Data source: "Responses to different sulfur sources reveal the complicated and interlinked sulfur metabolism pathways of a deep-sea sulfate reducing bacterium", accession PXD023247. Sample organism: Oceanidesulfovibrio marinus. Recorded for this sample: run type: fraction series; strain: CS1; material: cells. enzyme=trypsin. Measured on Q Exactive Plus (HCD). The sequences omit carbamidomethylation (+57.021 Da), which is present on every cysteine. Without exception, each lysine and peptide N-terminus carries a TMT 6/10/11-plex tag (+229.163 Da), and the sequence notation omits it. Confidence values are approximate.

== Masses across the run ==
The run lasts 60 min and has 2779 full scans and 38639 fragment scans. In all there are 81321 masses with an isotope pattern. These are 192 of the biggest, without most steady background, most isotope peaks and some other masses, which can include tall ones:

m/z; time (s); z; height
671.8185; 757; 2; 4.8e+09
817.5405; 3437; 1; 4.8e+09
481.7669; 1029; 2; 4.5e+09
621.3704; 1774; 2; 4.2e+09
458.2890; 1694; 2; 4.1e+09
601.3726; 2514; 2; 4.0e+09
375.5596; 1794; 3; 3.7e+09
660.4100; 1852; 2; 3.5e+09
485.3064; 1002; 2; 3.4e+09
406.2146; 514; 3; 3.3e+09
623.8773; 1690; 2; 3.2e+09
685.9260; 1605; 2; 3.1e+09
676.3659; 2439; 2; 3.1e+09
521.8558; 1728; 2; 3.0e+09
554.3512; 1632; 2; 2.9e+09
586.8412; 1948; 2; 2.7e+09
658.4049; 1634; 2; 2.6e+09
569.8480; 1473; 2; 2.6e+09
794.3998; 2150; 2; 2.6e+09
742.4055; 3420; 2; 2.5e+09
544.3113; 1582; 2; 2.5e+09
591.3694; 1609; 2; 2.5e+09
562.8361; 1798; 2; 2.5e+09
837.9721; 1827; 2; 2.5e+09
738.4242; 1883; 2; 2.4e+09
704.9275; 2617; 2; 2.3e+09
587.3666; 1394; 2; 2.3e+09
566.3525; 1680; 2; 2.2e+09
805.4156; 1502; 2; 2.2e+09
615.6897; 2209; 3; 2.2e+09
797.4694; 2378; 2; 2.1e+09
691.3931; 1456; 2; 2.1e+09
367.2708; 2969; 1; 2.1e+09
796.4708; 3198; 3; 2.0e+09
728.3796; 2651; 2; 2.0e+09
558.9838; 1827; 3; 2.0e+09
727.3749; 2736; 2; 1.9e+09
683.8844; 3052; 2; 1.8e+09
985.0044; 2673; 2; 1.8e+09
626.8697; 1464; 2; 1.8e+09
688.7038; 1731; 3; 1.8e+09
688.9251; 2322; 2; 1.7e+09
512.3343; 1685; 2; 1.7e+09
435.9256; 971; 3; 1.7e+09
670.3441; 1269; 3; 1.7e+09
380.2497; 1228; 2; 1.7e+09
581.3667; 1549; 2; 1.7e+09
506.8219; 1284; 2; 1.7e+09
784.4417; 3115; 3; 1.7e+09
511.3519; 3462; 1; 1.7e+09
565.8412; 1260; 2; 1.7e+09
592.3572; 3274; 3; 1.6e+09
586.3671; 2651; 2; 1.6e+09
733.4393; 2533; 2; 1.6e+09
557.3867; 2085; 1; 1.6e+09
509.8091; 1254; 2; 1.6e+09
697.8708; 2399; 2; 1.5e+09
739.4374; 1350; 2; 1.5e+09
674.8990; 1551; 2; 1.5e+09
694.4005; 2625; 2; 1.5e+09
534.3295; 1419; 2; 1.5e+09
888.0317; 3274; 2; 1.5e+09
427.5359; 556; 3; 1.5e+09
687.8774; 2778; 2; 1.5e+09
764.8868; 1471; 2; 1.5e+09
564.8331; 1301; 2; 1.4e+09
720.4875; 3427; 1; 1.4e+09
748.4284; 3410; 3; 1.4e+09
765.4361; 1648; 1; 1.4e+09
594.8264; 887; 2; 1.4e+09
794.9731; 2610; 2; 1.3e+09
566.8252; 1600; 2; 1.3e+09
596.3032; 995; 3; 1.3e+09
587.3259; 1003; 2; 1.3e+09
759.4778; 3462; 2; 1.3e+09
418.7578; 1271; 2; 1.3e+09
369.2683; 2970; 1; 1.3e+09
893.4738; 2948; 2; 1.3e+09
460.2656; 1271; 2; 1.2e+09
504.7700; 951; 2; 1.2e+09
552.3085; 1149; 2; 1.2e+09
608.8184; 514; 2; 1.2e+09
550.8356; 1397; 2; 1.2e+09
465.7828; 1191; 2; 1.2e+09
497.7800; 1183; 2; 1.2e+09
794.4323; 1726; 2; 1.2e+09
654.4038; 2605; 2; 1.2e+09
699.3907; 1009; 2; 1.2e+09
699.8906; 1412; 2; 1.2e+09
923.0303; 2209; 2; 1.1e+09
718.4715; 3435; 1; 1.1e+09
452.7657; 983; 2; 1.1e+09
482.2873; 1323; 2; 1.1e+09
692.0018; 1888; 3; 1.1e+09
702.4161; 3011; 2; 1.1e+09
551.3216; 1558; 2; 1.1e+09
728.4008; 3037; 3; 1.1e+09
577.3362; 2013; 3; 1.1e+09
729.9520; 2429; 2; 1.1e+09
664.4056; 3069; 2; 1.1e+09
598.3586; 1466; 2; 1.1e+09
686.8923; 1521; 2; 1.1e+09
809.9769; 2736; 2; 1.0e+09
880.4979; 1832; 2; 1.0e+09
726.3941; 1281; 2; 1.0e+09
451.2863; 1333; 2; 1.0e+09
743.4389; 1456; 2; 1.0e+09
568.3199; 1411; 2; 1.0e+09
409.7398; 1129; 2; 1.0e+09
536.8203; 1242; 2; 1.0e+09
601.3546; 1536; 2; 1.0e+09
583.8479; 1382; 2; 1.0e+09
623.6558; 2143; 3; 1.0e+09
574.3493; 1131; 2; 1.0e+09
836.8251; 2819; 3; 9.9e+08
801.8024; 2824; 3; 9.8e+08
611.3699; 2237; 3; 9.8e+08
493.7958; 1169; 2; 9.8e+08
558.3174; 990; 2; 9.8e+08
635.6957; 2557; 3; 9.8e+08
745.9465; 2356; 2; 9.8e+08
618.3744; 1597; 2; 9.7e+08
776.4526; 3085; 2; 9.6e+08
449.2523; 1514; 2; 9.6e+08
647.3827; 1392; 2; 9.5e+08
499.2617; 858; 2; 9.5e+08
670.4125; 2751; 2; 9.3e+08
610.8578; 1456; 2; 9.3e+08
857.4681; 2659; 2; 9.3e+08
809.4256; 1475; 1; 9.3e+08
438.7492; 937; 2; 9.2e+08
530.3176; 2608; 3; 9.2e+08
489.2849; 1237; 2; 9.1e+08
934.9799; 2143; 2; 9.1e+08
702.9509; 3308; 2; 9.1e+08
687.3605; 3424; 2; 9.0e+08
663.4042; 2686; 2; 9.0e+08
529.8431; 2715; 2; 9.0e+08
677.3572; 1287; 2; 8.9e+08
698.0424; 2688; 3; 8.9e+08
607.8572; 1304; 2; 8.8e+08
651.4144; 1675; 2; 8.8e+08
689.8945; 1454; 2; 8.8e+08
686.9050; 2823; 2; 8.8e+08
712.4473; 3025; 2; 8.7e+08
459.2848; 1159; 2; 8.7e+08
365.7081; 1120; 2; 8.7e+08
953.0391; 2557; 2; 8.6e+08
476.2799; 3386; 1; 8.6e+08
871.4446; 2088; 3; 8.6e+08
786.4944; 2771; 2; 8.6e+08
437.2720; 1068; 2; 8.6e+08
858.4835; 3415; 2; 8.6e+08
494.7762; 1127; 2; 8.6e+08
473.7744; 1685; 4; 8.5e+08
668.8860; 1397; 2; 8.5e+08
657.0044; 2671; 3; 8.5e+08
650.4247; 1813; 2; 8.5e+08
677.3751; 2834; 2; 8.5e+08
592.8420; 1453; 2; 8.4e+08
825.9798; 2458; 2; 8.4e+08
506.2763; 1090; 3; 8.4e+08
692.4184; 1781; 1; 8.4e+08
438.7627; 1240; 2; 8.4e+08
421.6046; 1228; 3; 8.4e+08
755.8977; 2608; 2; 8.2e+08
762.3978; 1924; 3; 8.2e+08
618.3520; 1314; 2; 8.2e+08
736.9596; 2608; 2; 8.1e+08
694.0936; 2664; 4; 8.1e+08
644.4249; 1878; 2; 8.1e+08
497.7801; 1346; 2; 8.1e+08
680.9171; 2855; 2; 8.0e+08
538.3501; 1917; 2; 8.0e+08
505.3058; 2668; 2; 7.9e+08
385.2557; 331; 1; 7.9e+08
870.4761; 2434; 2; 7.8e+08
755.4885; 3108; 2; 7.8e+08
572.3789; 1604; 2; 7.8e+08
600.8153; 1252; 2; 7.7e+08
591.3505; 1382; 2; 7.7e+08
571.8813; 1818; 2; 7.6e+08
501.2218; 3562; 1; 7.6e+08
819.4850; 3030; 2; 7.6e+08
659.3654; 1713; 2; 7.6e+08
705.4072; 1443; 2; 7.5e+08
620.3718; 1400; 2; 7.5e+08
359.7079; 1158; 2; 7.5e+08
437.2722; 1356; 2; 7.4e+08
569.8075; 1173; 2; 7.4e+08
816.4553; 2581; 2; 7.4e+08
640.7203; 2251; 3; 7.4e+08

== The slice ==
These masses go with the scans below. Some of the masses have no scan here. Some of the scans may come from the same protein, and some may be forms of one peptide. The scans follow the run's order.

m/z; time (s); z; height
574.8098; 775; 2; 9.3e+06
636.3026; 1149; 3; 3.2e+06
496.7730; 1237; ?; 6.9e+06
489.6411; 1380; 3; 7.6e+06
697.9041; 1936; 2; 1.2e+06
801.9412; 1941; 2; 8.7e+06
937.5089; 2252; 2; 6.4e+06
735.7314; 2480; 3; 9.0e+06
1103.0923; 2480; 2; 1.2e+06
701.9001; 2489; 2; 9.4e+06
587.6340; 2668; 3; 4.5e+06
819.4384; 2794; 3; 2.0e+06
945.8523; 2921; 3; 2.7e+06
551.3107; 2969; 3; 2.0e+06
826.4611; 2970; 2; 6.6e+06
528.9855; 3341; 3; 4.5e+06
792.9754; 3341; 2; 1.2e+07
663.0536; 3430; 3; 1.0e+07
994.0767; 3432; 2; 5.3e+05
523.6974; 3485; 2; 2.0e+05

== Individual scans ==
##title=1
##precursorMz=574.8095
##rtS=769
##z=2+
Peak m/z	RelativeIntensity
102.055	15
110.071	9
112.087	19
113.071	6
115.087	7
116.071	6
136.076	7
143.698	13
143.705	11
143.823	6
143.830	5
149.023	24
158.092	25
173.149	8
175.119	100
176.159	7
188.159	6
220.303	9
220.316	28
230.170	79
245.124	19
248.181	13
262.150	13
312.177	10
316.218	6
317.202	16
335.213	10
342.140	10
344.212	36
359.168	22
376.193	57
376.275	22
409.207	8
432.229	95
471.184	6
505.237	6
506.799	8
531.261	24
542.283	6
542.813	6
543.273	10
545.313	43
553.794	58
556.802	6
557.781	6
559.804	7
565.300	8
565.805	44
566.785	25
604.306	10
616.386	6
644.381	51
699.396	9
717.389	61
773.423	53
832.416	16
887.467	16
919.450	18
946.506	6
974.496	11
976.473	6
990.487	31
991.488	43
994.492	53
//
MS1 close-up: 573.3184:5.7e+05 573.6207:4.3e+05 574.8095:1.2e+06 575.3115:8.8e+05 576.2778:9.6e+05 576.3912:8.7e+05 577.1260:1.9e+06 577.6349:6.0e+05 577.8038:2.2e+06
Match: SDIVENSR 0.99
Fragment matches: {"102.055": "immonium E", "112.087": "immonium R-NH3", "158.092": "y1-NH3", "175.119": "y1", "230.170": "tag ion", "245.124": "y2-NH3", "262.150": "y2", "317.202": "b1", "359.168": "y3-NH3", "376.193": "y3", "432.229": "b2", "505.237": "y4", "545.313": "b3", "565.805": "precursor-H2O^2", "604.306": "y5", "616.386": "a4", "644.381": "b4", "717.389": "y6", "773.423": "b5", "832.416": "y7", "887.467": "b6", "946.506": "a7", "974.496": "b7"}

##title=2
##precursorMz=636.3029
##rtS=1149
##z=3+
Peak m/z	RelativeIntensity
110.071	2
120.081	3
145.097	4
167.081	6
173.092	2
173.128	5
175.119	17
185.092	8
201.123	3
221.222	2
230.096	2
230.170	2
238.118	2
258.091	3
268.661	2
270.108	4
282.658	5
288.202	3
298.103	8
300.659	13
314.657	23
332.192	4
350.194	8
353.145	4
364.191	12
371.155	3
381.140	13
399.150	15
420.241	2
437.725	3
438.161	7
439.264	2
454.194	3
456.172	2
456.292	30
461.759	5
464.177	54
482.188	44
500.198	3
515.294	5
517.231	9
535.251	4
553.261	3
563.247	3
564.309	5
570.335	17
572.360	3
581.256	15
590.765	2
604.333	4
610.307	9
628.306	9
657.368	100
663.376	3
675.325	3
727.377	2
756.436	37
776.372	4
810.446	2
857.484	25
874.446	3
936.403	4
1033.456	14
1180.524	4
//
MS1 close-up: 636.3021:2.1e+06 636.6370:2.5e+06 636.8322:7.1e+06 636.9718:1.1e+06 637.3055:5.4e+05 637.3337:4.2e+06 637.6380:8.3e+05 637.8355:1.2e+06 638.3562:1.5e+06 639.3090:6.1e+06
Match: M[+15.9949]NHVFPCTCPTAAR 0.99
Fragment matches: {"110.071": "immonium H", "120.081": "immonium F", "175.119": "y1", "230.170": "tag ion", "314.657": "b3^2", "364.191": "b4^2", "437.725": "b5^2", "515.294": "y5", "517.231": "y9^2", "564.309": "b3-CH4SO", "590.765": "y10^2", "628.306": "b3", "663.376": "b4-CH4SO", "675.325": "y6", "727.377": "b4", "776.372": "y7", "810.446": "b5-CH4SO", "874.446": "b5", "936.403": "y8", "1033.456": "y9", "1180.524": "y10"}

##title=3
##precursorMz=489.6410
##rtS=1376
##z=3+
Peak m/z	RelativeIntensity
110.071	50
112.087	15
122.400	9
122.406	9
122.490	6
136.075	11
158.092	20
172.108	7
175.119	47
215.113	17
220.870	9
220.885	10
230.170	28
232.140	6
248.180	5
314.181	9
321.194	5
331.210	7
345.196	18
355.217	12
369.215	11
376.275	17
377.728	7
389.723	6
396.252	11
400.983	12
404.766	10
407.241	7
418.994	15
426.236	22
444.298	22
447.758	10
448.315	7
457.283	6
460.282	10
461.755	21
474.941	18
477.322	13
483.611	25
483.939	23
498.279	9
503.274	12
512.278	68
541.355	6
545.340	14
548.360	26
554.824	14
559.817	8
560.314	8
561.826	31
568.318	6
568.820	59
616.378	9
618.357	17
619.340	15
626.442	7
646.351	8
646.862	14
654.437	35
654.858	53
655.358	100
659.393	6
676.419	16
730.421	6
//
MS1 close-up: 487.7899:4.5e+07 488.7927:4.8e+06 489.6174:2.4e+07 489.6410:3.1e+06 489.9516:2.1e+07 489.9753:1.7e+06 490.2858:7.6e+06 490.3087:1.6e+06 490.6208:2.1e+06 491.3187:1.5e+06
Match: TLPLHQATK 0.99
Fragment matches: {"110.071": "immonium H", "230.170": "tag ion", "376.275": "y1", "396.252": "b5^2", "407.241": "y5^2", "444.298": "b2", "460.282": "b6^2", "477.322": "y2", "541.355": "b3", "548.360": "y3", "626.442": "a4", "654.437": "b4", "659.393": "y4-NH3", "676.419": "y4"}

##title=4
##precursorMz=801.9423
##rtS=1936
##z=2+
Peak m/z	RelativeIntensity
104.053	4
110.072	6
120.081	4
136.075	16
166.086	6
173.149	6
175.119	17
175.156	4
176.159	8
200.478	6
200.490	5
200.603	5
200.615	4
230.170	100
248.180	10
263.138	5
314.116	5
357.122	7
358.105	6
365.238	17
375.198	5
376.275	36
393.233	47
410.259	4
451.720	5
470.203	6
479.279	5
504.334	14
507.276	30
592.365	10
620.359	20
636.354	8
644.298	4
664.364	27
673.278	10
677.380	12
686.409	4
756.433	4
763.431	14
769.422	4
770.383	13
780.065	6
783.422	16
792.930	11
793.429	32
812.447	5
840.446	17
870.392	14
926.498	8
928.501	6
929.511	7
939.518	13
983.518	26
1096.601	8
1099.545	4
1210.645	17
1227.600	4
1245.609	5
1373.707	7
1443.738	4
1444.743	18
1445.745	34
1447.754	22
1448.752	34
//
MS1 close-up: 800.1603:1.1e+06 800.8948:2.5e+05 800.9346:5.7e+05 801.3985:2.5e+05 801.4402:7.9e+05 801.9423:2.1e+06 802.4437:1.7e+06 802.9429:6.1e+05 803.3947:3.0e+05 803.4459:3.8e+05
Match: YNLGYVCQK 0.99
Fragment matches: {"136.075": "immonium Y", "230.170": "tag ion", "263.138": "YV internal", "365.238": "a1", "376.275": "y1", "393.233": "b1", "479.279": "a2", "504.334": "y2", "507.276": "b2", "592.365": "a3", "620.359": "b3", "664.364": "y3", "677.380": "b4", "763.431": "y4", "792.930": "precursor-H2O^2", "793.429": "precursor-NH3^2", "812.447": "a5", "840.446": "b5", "926.498": "y5", "939.518": "b6", "983.518": "y6", "1096.601": "y7", "1099.545": "b7", "1210.645": "y8", "1227.600": "b8"}

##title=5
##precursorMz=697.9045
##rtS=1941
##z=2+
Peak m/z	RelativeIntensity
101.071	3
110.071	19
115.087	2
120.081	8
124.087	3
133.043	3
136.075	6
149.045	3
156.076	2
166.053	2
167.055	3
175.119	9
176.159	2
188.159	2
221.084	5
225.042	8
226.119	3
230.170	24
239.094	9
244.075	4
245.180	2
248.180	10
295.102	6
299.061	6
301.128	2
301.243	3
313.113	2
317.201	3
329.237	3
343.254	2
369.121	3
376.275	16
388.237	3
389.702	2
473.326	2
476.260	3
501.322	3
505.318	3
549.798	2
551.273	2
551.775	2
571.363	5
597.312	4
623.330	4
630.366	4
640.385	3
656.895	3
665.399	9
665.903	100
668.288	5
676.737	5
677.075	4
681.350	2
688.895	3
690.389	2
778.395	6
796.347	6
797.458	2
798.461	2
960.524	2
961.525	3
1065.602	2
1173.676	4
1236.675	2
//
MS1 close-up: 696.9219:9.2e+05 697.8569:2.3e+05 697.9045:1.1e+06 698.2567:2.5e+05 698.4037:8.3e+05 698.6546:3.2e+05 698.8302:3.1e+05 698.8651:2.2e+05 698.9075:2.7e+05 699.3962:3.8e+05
Match: SALEM[+15.9949]LEK 0.90
Fragment matches: {"230.170": "tag ion", "317.201": "b1", "376.275": "y1", "388.237": "b2", "473.326": "a3", "501.322": "b3", "505.318": "y2", "630.366": "b4", "665.903": "precursor-CH4SO^2", "688.895": "precursor-H2O^2"}

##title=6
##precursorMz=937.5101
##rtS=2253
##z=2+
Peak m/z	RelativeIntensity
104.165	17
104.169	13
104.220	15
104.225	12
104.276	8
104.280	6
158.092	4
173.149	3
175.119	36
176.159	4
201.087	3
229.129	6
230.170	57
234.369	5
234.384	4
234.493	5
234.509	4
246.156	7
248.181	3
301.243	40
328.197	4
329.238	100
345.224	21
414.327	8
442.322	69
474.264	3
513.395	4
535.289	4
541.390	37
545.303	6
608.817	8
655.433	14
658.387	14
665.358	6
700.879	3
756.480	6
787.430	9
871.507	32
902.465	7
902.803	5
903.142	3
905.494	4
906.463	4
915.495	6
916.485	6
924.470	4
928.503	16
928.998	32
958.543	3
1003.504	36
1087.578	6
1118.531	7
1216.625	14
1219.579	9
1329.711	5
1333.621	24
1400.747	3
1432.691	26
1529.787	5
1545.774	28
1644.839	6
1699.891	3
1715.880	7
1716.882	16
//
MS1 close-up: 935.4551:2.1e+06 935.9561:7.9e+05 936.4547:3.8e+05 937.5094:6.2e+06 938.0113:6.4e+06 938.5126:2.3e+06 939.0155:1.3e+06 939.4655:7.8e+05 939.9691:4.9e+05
Match: VIVNTDSEEIAEVAR 0.99
Fragment matches: {"158.092": "y1-NH3", "175.119": "y1", "201.087": "AE internal", "229.129": "y2-NH3", "230.170": "tag ion", "246.156": "y2", "301.243": "a1", "328.197": "y3-NH3", "329.238": "b1", "345.224": "y3", "414.327": "a2", "442.322": "b2", "474.264": "y4", "513.395": "a3", "541.390": "b3", "545.303": "y5", "655.433": "b4", "658.387": "y6", "756.480": "b5", "787.430": "y7", "871.507": "b6", "928.503": "precursor-H2O^2", "928.998": "precursor-NH3^2", "958.543": "b7", "1003.504": "y9", "1087.578": "b8", "1118.531": "y10", "1216.625": "b9", "1219.579": "y11", "1329.711": "b10", "1333.621": "y12", "1400.747": "b11", "1432.691": "y13", "1529.787": "b12", "1545.774": "y14", "1699.891": "b14"}

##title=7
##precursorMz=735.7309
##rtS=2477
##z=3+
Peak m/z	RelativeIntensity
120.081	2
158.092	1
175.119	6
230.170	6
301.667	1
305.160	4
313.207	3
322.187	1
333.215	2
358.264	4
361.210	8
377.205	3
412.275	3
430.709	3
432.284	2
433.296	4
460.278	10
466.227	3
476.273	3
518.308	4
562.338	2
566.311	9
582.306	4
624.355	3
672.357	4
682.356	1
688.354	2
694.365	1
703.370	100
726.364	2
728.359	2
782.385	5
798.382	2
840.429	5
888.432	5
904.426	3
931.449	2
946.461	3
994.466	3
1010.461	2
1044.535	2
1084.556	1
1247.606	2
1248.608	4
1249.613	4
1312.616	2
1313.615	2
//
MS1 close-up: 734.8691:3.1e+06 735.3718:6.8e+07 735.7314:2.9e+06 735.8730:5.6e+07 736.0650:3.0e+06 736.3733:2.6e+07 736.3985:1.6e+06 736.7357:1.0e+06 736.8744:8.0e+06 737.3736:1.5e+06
Match: VECNQAIIVNSWEGK 0.90
Fragment matches: {"230.170": "tag ion", "358.264": "y1-H2O", "433.296": "y2", "562.338": "y3", "931.449": "b6", "1044.535": "b7"}

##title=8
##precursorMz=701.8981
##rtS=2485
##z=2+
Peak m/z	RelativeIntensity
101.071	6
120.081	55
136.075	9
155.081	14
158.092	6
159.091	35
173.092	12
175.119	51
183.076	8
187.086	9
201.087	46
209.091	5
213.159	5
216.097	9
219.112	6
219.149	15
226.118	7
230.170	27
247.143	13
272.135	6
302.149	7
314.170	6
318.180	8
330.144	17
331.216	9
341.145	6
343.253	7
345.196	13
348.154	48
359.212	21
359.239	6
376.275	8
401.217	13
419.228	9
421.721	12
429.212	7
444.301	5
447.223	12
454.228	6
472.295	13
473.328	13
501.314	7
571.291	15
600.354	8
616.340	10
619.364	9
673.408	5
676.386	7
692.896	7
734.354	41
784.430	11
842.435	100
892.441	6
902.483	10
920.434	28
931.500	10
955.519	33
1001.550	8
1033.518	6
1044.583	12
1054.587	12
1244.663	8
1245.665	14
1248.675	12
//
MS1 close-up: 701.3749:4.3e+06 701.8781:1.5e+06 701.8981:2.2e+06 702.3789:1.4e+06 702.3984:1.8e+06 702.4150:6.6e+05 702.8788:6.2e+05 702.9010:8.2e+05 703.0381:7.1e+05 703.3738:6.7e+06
Match: ELFGPEVIGGR 0.99
Fragment matches: {"120.081": "immonium F", "158.092": "y1-NH3", "175.119": "y1", "230.170": "tag ion", "272.135": "y3-NH3", "302.149": "FGP internal", "318.180": "LFG internal", "331.216": "a1", "359.212": "b1", "444.301": "a2", "472.295": "b2", "501.314": "y5", "619.364": "b3", "676.386": "b4", "692.896": "precursor-H2O^2", "784.430": "y8", "902.483": "b6", "931.500": "y9", "1001.550": "b7", "1044.583": "y10"}

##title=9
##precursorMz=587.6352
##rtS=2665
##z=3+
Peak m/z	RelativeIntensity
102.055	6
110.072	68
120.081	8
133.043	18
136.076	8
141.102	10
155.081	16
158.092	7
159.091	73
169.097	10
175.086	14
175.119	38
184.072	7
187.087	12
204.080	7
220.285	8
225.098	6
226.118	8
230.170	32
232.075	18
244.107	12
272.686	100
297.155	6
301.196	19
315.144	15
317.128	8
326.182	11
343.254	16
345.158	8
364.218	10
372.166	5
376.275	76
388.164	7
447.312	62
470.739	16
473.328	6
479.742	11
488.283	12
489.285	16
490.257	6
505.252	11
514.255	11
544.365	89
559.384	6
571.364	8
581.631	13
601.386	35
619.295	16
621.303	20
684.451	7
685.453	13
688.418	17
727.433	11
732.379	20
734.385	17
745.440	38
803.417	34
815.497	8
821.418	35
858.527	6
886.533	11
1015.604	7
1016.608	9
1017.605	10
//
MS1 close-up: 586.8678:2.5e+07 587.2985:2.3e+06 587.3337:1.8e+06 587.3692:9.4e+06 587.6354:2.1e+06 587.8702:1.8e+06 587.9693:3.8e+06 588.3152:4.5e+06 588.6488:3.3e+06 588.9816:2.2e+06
Match: MEELAHSLMEVSR 0.99
Fragment matches: {"102.055": "immonium E", "110.072": "immonium H", "158.092": "y1-NH3", "175.119": "y1", "230.170": "tag ion", "470.739": "b6^2", "479.742": "y8^2", "490.257": "b2", "505.252": "b7-H2O^2", "514.255": "b7^2", "581.631": "precursor-H2O^3", "619.295": "b3", "621.303": "y5", "732.379": "b4", "734.385": "y6", "803.417": "b5", "821.418": "y7"}

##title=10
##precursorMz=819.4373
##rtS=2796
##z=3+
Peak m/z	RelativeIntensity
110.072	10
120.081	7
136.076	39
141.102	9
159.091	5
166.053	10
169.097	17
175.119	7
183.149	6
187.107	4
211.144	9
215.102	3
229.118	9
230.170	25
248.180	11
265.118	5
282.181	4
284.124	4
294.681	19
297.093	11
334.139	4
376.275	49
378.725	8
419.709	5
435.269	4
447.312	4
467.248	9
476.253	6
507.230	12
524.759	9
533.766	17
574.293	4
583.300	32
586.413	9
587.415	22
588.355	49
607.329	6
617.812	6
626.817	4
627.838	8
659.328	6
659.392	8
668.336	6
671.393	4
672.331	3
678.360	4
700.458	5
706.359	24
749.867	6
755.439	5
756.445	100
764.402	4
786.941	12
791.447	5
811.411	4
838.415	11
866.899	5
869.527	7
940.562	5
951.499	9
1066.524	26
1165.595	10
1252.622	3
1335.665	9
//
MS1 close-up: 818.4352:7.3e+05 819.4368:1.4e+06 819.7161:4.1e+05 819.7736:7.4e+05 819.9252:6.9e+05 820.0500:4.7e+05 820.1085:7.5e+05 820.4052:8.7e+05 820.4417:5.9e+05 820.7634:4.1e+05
Match: FTESGSIDVSTYALPAPDK 0.99
Fragment matches: {"120.081": "immonium F", "136.076": "immonium Y", "141.102": "PA-CO internal", "169.097": "PA internal", "183.149": "LP-CO internal", "187.107": "VS internal", "211.144": "LP internal", "215.102": "DV internal", "229.118": "ID internal", "230.170": "tag ion", "265.118": "TY internal", "282.181": "ALP internal", "284.124": "APD internal", "294.681": "y3^2", "376.275": "y1", "378.725": "y5^2", "435.269": "y6^2", "588.355": "y3", "607.329": "b3", "659.392": "y4", "756.445": "y5", "838.415": "b6", "869.527": "y6", "940.562": "y7", "951.499": "b7", "1066.524": "b8", "1165.595": "b9", "1252.622": "b10", "1335.665": "b11-H2O"}

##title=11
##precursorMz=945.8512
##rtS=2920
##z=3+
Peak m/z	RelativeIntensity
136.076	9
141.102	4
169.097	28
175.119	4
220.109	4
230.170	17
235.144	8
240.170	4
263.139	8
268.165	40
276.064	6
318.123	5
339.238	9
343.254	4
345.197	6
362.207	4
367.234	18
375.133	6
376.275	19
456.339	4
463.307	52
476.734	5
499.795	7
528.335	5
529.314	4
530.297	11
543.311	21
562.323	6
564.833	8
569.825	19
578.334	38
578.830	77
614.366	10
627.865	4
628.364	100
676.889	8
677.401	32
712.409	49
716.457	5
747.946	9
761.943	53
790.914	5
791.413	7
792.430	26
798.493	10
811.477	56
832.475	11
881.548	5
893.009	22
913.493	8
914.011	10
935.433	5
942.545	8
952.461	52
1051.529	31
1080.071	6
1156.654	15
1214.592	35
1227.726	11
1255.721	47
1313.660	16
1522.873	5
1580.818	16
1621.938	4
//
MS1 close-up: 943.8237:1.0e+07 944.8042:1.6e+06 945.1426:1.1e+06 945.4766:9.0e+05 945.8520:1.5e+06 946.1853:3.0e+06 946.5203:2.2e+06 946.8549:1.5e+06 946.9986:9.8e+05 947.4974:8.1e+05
Match: RQEEILSAVPAVVYVCDVDSK 0.99
Fragment matches: {"136.076": "immonium Y", "141.102": "PA-CO internal", "169.097": "PA internal", "230.170": "tag ion", "235.144": "VY-CO internal", "263.139": "VY internal", "268.165": "AVP internal", "276.064": "CD internal", "362.207": "VVY internal", "367.234": "VPAV internal", "375.133": "VCD internal", "376.275": "y1", "463.307": "y2", "476.734": "y6^2", "499.795": "b6^2", "530.297": "PAVVY internal", "543.311": "b7^2", "569.825": "b8-H2O^2", "578.334": "y3", "578.830": "b8^2", "628.364": "b9^2", "676.889": "b10^2", "677.401": "y4", "712.409": "b11^2", "761.943": "b12^2", "790.914": "y12^2", "791.413": "y12^2+i", "792.430": "y5", "811.477": "b13^2", "893.009": "b14^2", "935.433": "y6-NH3", "942.545": "b15^2", "952.461": "y6", "1051.529": "y7", "1080.071": "b17^2", "1156.654": "b8", "1214.592": "y8", "1227.726": "a9", "1255.721": "b9", "1313.660": "y9", "1522.873": "b12", "1580.818": "y12", "1621.938": "b13"}

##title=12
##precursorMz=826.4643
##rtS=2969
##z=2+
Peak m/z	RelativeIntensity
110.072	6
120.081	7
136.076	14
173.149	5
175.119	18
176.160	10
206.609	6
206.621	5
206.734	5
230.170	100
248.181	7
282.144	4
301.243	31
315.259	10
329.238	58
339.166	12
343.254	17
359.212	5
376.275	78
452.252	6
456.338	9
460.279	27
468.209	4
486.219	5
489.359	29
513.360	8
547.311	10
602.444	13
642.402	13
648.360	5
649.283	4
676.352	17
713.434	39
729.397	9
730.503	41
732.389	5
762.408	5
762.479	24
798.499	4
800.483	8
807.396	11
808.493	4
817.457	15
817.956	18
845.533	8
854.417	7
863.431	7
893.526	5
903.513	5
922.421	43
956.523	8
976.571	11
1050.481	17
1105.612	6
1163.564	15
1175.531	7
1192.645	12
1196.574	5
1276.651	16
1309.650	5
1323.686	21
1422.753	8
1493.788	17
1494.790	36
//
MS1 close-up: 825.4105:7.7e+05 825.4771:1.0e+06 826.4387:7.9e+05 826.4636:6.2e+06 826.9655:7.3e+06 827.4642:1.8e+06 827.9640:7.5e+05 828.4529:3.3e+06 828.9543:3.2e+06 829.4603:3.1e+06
Match: VMSEMDQLLK 0.99
Fragment matches: {"230.170": "tag ion", "301.243": "a1", "329.238": "b1", "376.275": "y1", "460.279": "b2", "489.359": "y2", "547.311": "b3", "602.444": "y3", "648.360": "a4", "676.352": "b4", "730.503": "y4", "807.396": "b5", "817.457": "precursor-H2O^2", "817.956": "precursor-NH3^2", "845.533": "y5", "922.421": "b6", "976.571": "y6", "1050.481": "b7", "1105.612": "y7", "1163.564": "b8", "1192.645": "y8", "1276.651": "b9", "1323.686": "y9"}

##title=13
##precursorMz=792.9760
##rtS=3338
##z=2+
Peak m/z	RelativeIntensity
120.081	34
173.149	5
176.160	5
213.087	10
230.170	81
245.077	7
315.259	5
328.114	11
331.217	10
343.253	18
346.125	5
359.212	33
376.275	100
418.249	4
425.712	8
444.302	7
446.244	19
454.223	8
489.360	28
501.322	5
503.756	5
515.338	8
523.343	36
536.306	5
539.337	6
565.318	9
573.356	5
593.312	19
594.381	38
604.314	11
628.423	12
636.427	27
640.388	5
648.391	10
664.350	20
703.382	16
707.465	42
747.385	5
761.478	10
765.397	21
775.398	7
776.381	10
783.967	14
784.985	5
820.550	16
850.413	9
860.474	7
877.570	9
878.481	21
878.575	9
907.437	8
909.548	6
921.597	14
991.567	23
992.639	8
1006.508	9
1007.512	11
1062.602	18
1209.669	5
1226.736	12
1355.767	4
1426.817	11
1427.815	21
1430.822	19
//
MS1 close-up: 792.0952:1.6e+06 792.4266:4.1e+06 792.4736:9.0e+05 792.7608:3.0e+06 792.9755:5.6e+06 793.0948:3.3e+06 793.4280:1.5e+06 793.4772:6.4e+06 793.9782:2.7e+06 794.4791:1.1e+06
Match: ESFATLLAFK 0.99
Fragment matches: {"120.081": "immonium F", "230.170": "tag ion", "331.217": "a1", "359.212": "b1", "376.275": "y1", "418.249": "a2", "446.244": "b2", "523.343": "y2", "565.318": "a3", "593.312": "b3", "594.381": "y3", "664.350": "b4", "707.465": "y4", "747.385": "b5-H2O", "765.397": "b5", "783.967": "precursor-H2O^2", "820.550": "y5", "860.474": "b6-H2O", "878.481": "b6", "921.597": "y6", "991.567": "b7", "992.639": "y7", "1062.602": "b8", "1209.669": "b9", "1226.736": "y9"}
Further peaks fit a co-eluting peptide: ATVFIFPDLNTGNNTYK/3 at m/z 791.77, with b3 501.322, y2 539.337, y3 640.388, b4 648.391, b5 761.478

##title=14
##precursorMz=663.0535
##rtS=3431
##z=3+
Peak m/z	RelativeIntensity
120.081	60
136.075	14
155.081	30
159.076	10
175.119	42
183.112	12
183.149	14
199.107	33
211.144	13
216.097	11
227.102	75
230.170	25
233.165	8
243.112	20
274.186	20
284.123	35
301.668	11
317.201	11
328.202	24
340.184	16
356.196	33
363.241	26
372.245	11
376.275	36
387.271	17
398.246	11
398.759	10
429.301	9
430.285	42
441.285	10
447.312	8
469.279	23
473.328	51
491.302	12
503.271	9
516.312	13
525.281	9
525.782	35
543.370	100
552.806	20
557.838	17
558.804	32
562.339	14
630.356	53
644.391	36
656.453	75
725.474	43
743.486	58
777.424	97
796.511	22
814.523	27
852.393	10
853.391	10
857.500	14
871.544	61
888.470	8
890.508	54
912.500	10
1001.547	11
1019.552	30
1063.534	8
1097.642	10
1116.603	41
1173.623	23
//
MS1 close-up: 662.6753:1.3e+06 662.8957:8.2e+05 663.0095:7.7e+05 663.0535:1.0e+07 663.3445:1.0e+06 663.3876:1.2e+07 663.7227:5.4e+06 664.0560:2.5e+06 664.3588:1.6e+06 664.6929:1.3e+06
Match: SLLLSAGPELFNELVR 0.99
Fragment matches: {"120.081": "immonium F", "155.081": "GP internal", "159.076": "SA internal", "175.119": "y1", "199.107": "PE-CO internal", "216.097": "SAG internal", "227.102": "PE internal", "230.170": "tag ion", "274.186": "y2", "284.123": "GPE internal", "317.201": "b1", "340.184": "PEL internal", "387.271": "y3", "430.285": "b2", "516.312": "y4", "543.370": "b3", "558.804": "y9^2", "630.356": "y5", "656.453": "b4", "725.474": "b5-H2O", "743.486": "b5", "777.424": "y6", "796.511": "b6-H2O", "814.523": "b6", "871.544": "b7", "890.508": "y7", "1001.547": "y8-H2O", "1019.552": "y8", "1097.642": "b9", "1116.603": "y9", "1173.623": "y10"}

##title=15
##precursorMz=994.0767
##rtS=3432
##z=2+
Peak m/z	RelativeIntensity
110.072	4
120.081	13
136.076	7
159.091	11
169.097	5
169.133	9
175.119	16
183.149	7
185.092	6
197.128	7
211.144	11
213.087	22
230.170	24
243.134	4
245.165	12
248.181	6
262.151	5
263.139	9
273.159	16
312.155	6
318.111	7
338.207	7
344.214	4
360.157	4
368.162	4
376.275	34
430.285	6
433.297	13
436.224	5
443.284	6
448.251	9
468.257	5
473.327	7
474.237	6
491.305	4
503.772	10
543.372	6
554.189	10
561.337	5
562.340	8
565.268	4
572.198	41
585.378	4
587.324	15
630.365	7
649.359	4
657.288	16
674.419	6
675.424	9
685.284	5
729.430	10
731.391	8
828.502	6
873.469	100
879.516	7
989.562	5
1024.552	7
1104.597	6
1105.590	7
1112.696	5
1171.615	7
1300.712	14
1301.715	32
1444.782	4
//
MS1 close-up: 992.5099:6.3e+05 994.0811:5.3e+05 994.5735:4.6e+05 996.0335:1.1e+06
Same neutral mass as scan 14, at another charge and at about the same time. Recurring here: scan 14's b2, b3, y1 and y5.
Match: SLLLSAGPELFNELVR 0.90
Fragment matches: {"120.081": "immonium F", "175.119": "y1", "230.170": "tag ion", "430.285": "b2", "543.372": "b3", "587.324": "y10^2", "630.365": "y5", "873.469": "y7-NH3", "1444.782": "y13"}

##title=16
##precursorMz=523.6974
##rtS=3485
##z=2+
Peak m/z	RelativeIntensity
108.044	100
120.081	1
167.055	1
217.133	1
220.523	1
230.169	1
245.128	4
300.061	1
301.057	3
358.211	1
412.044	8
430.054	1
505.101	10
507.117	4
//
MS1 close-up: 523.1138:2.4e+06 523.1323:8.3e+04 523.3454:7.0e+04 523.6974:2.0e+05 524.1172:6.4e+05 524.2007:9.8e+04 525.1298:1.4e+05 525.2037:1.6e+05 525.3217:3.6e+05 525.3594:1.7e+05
Match: no confident match

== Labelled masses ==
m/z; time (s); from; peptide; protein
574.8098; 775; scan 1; SDIVENSR; Tetratricopeptide repeat protein (A0ABX6NLK3)
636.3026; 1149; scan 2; M[+15.9949]NHVFPCTCPTAAR; Tetratricopeptide repeat protein (A0ABX6NLK3)
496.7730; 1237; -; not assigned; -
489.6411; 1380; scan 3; TLPLHQATK; IclR family transcriptional regulator (A0A6P1ZGS5)
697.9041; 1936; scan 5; SALEM[+15.9949]LEK; histidine kinase (A0ABX6NI29)
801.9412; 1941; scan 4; YNLGYVCQK; Tetratricopeptide repeat protein (A0ABX6NLK3)
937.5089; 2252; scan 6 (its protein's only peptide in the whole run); VIVNTDSEEIAEVAR; Acylneuraminate cytidylyltransferase family protein (A0A6P1ZFX3) (rests on one peptide)
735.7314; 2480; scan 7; VECNQAIIVNSWEGK; IclR family transcriptional regulator (A0A6P1ZGS5)
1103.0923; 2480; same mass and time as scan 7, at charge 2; VECNQAIIVNSWEGK; IclR family transcriptional regulator (A0A6P1ZGS5)
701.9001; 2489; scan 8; ELFGPEVIGGR; Tetratricopeptide repeat protein (A0ABX6NLK3)
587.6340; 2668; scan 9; MEELAHSLMEVSR; IclR family transcriptional regulator (A0A6P1ZGS5)
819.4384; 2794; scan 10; FTESGSIDVSTYALPAPDK; histidine kinase (A0ABX6NI29)
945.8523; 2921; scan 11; RQEEILSAVPAVVYVCDVDSK; histidine kinase (A0ABX6NI29)
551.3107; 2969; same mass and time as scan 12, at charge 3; VMSEMDQLLK; histidine kinase (A0ABX6NI29)
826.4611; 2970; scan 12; VMSEMDQLLK; histidine kinase (A0ABX6NI29)
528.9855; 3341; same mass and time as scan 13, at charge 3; ESFATLLAFK; Tetratricopeptide repeat protein (A0ABX6NLK3)
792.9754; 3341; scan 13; ESFATLLAFK; Tetratricopeptide repeat protein (A0ABX6NLK3)
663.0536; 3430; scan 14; SLLLSAGPELFNELVR; IclR family transcriptional regulator (A0A6P1ZGS5)
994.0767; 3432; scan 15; SLLLSAGPELFNELVR; IclR family transcriptional regulator (A0A6P1ZGS5)
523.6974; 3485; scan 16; not assigned; -

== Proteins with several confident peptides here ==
- Scans 1, 2, 4, 8 and 13: 5 peptides of Tetratricopeptide repeat protein (E8L03_17325, A0ABX6NLK3). These scans cover residues 1-14, 29-38, 470-480, 532-539 and 630-638 of its 792 residues.
- Scans 3, 7, 9, 14 and 15: 4 peptides of IclR family transcriptional regulator (DQK91_15270, A0A6P1ZGS5). These scans cover residues 147-161, 173-197 and 260-272 of its 285 residues.
- Scans 5, 10, 11 and 12: 4 peptides of histidine kinase (E8L03_15825, A0ABX6NI29). These scans cover residues 562-582, 622-631, 951-969 and 1106-1113 of its 1200 residues.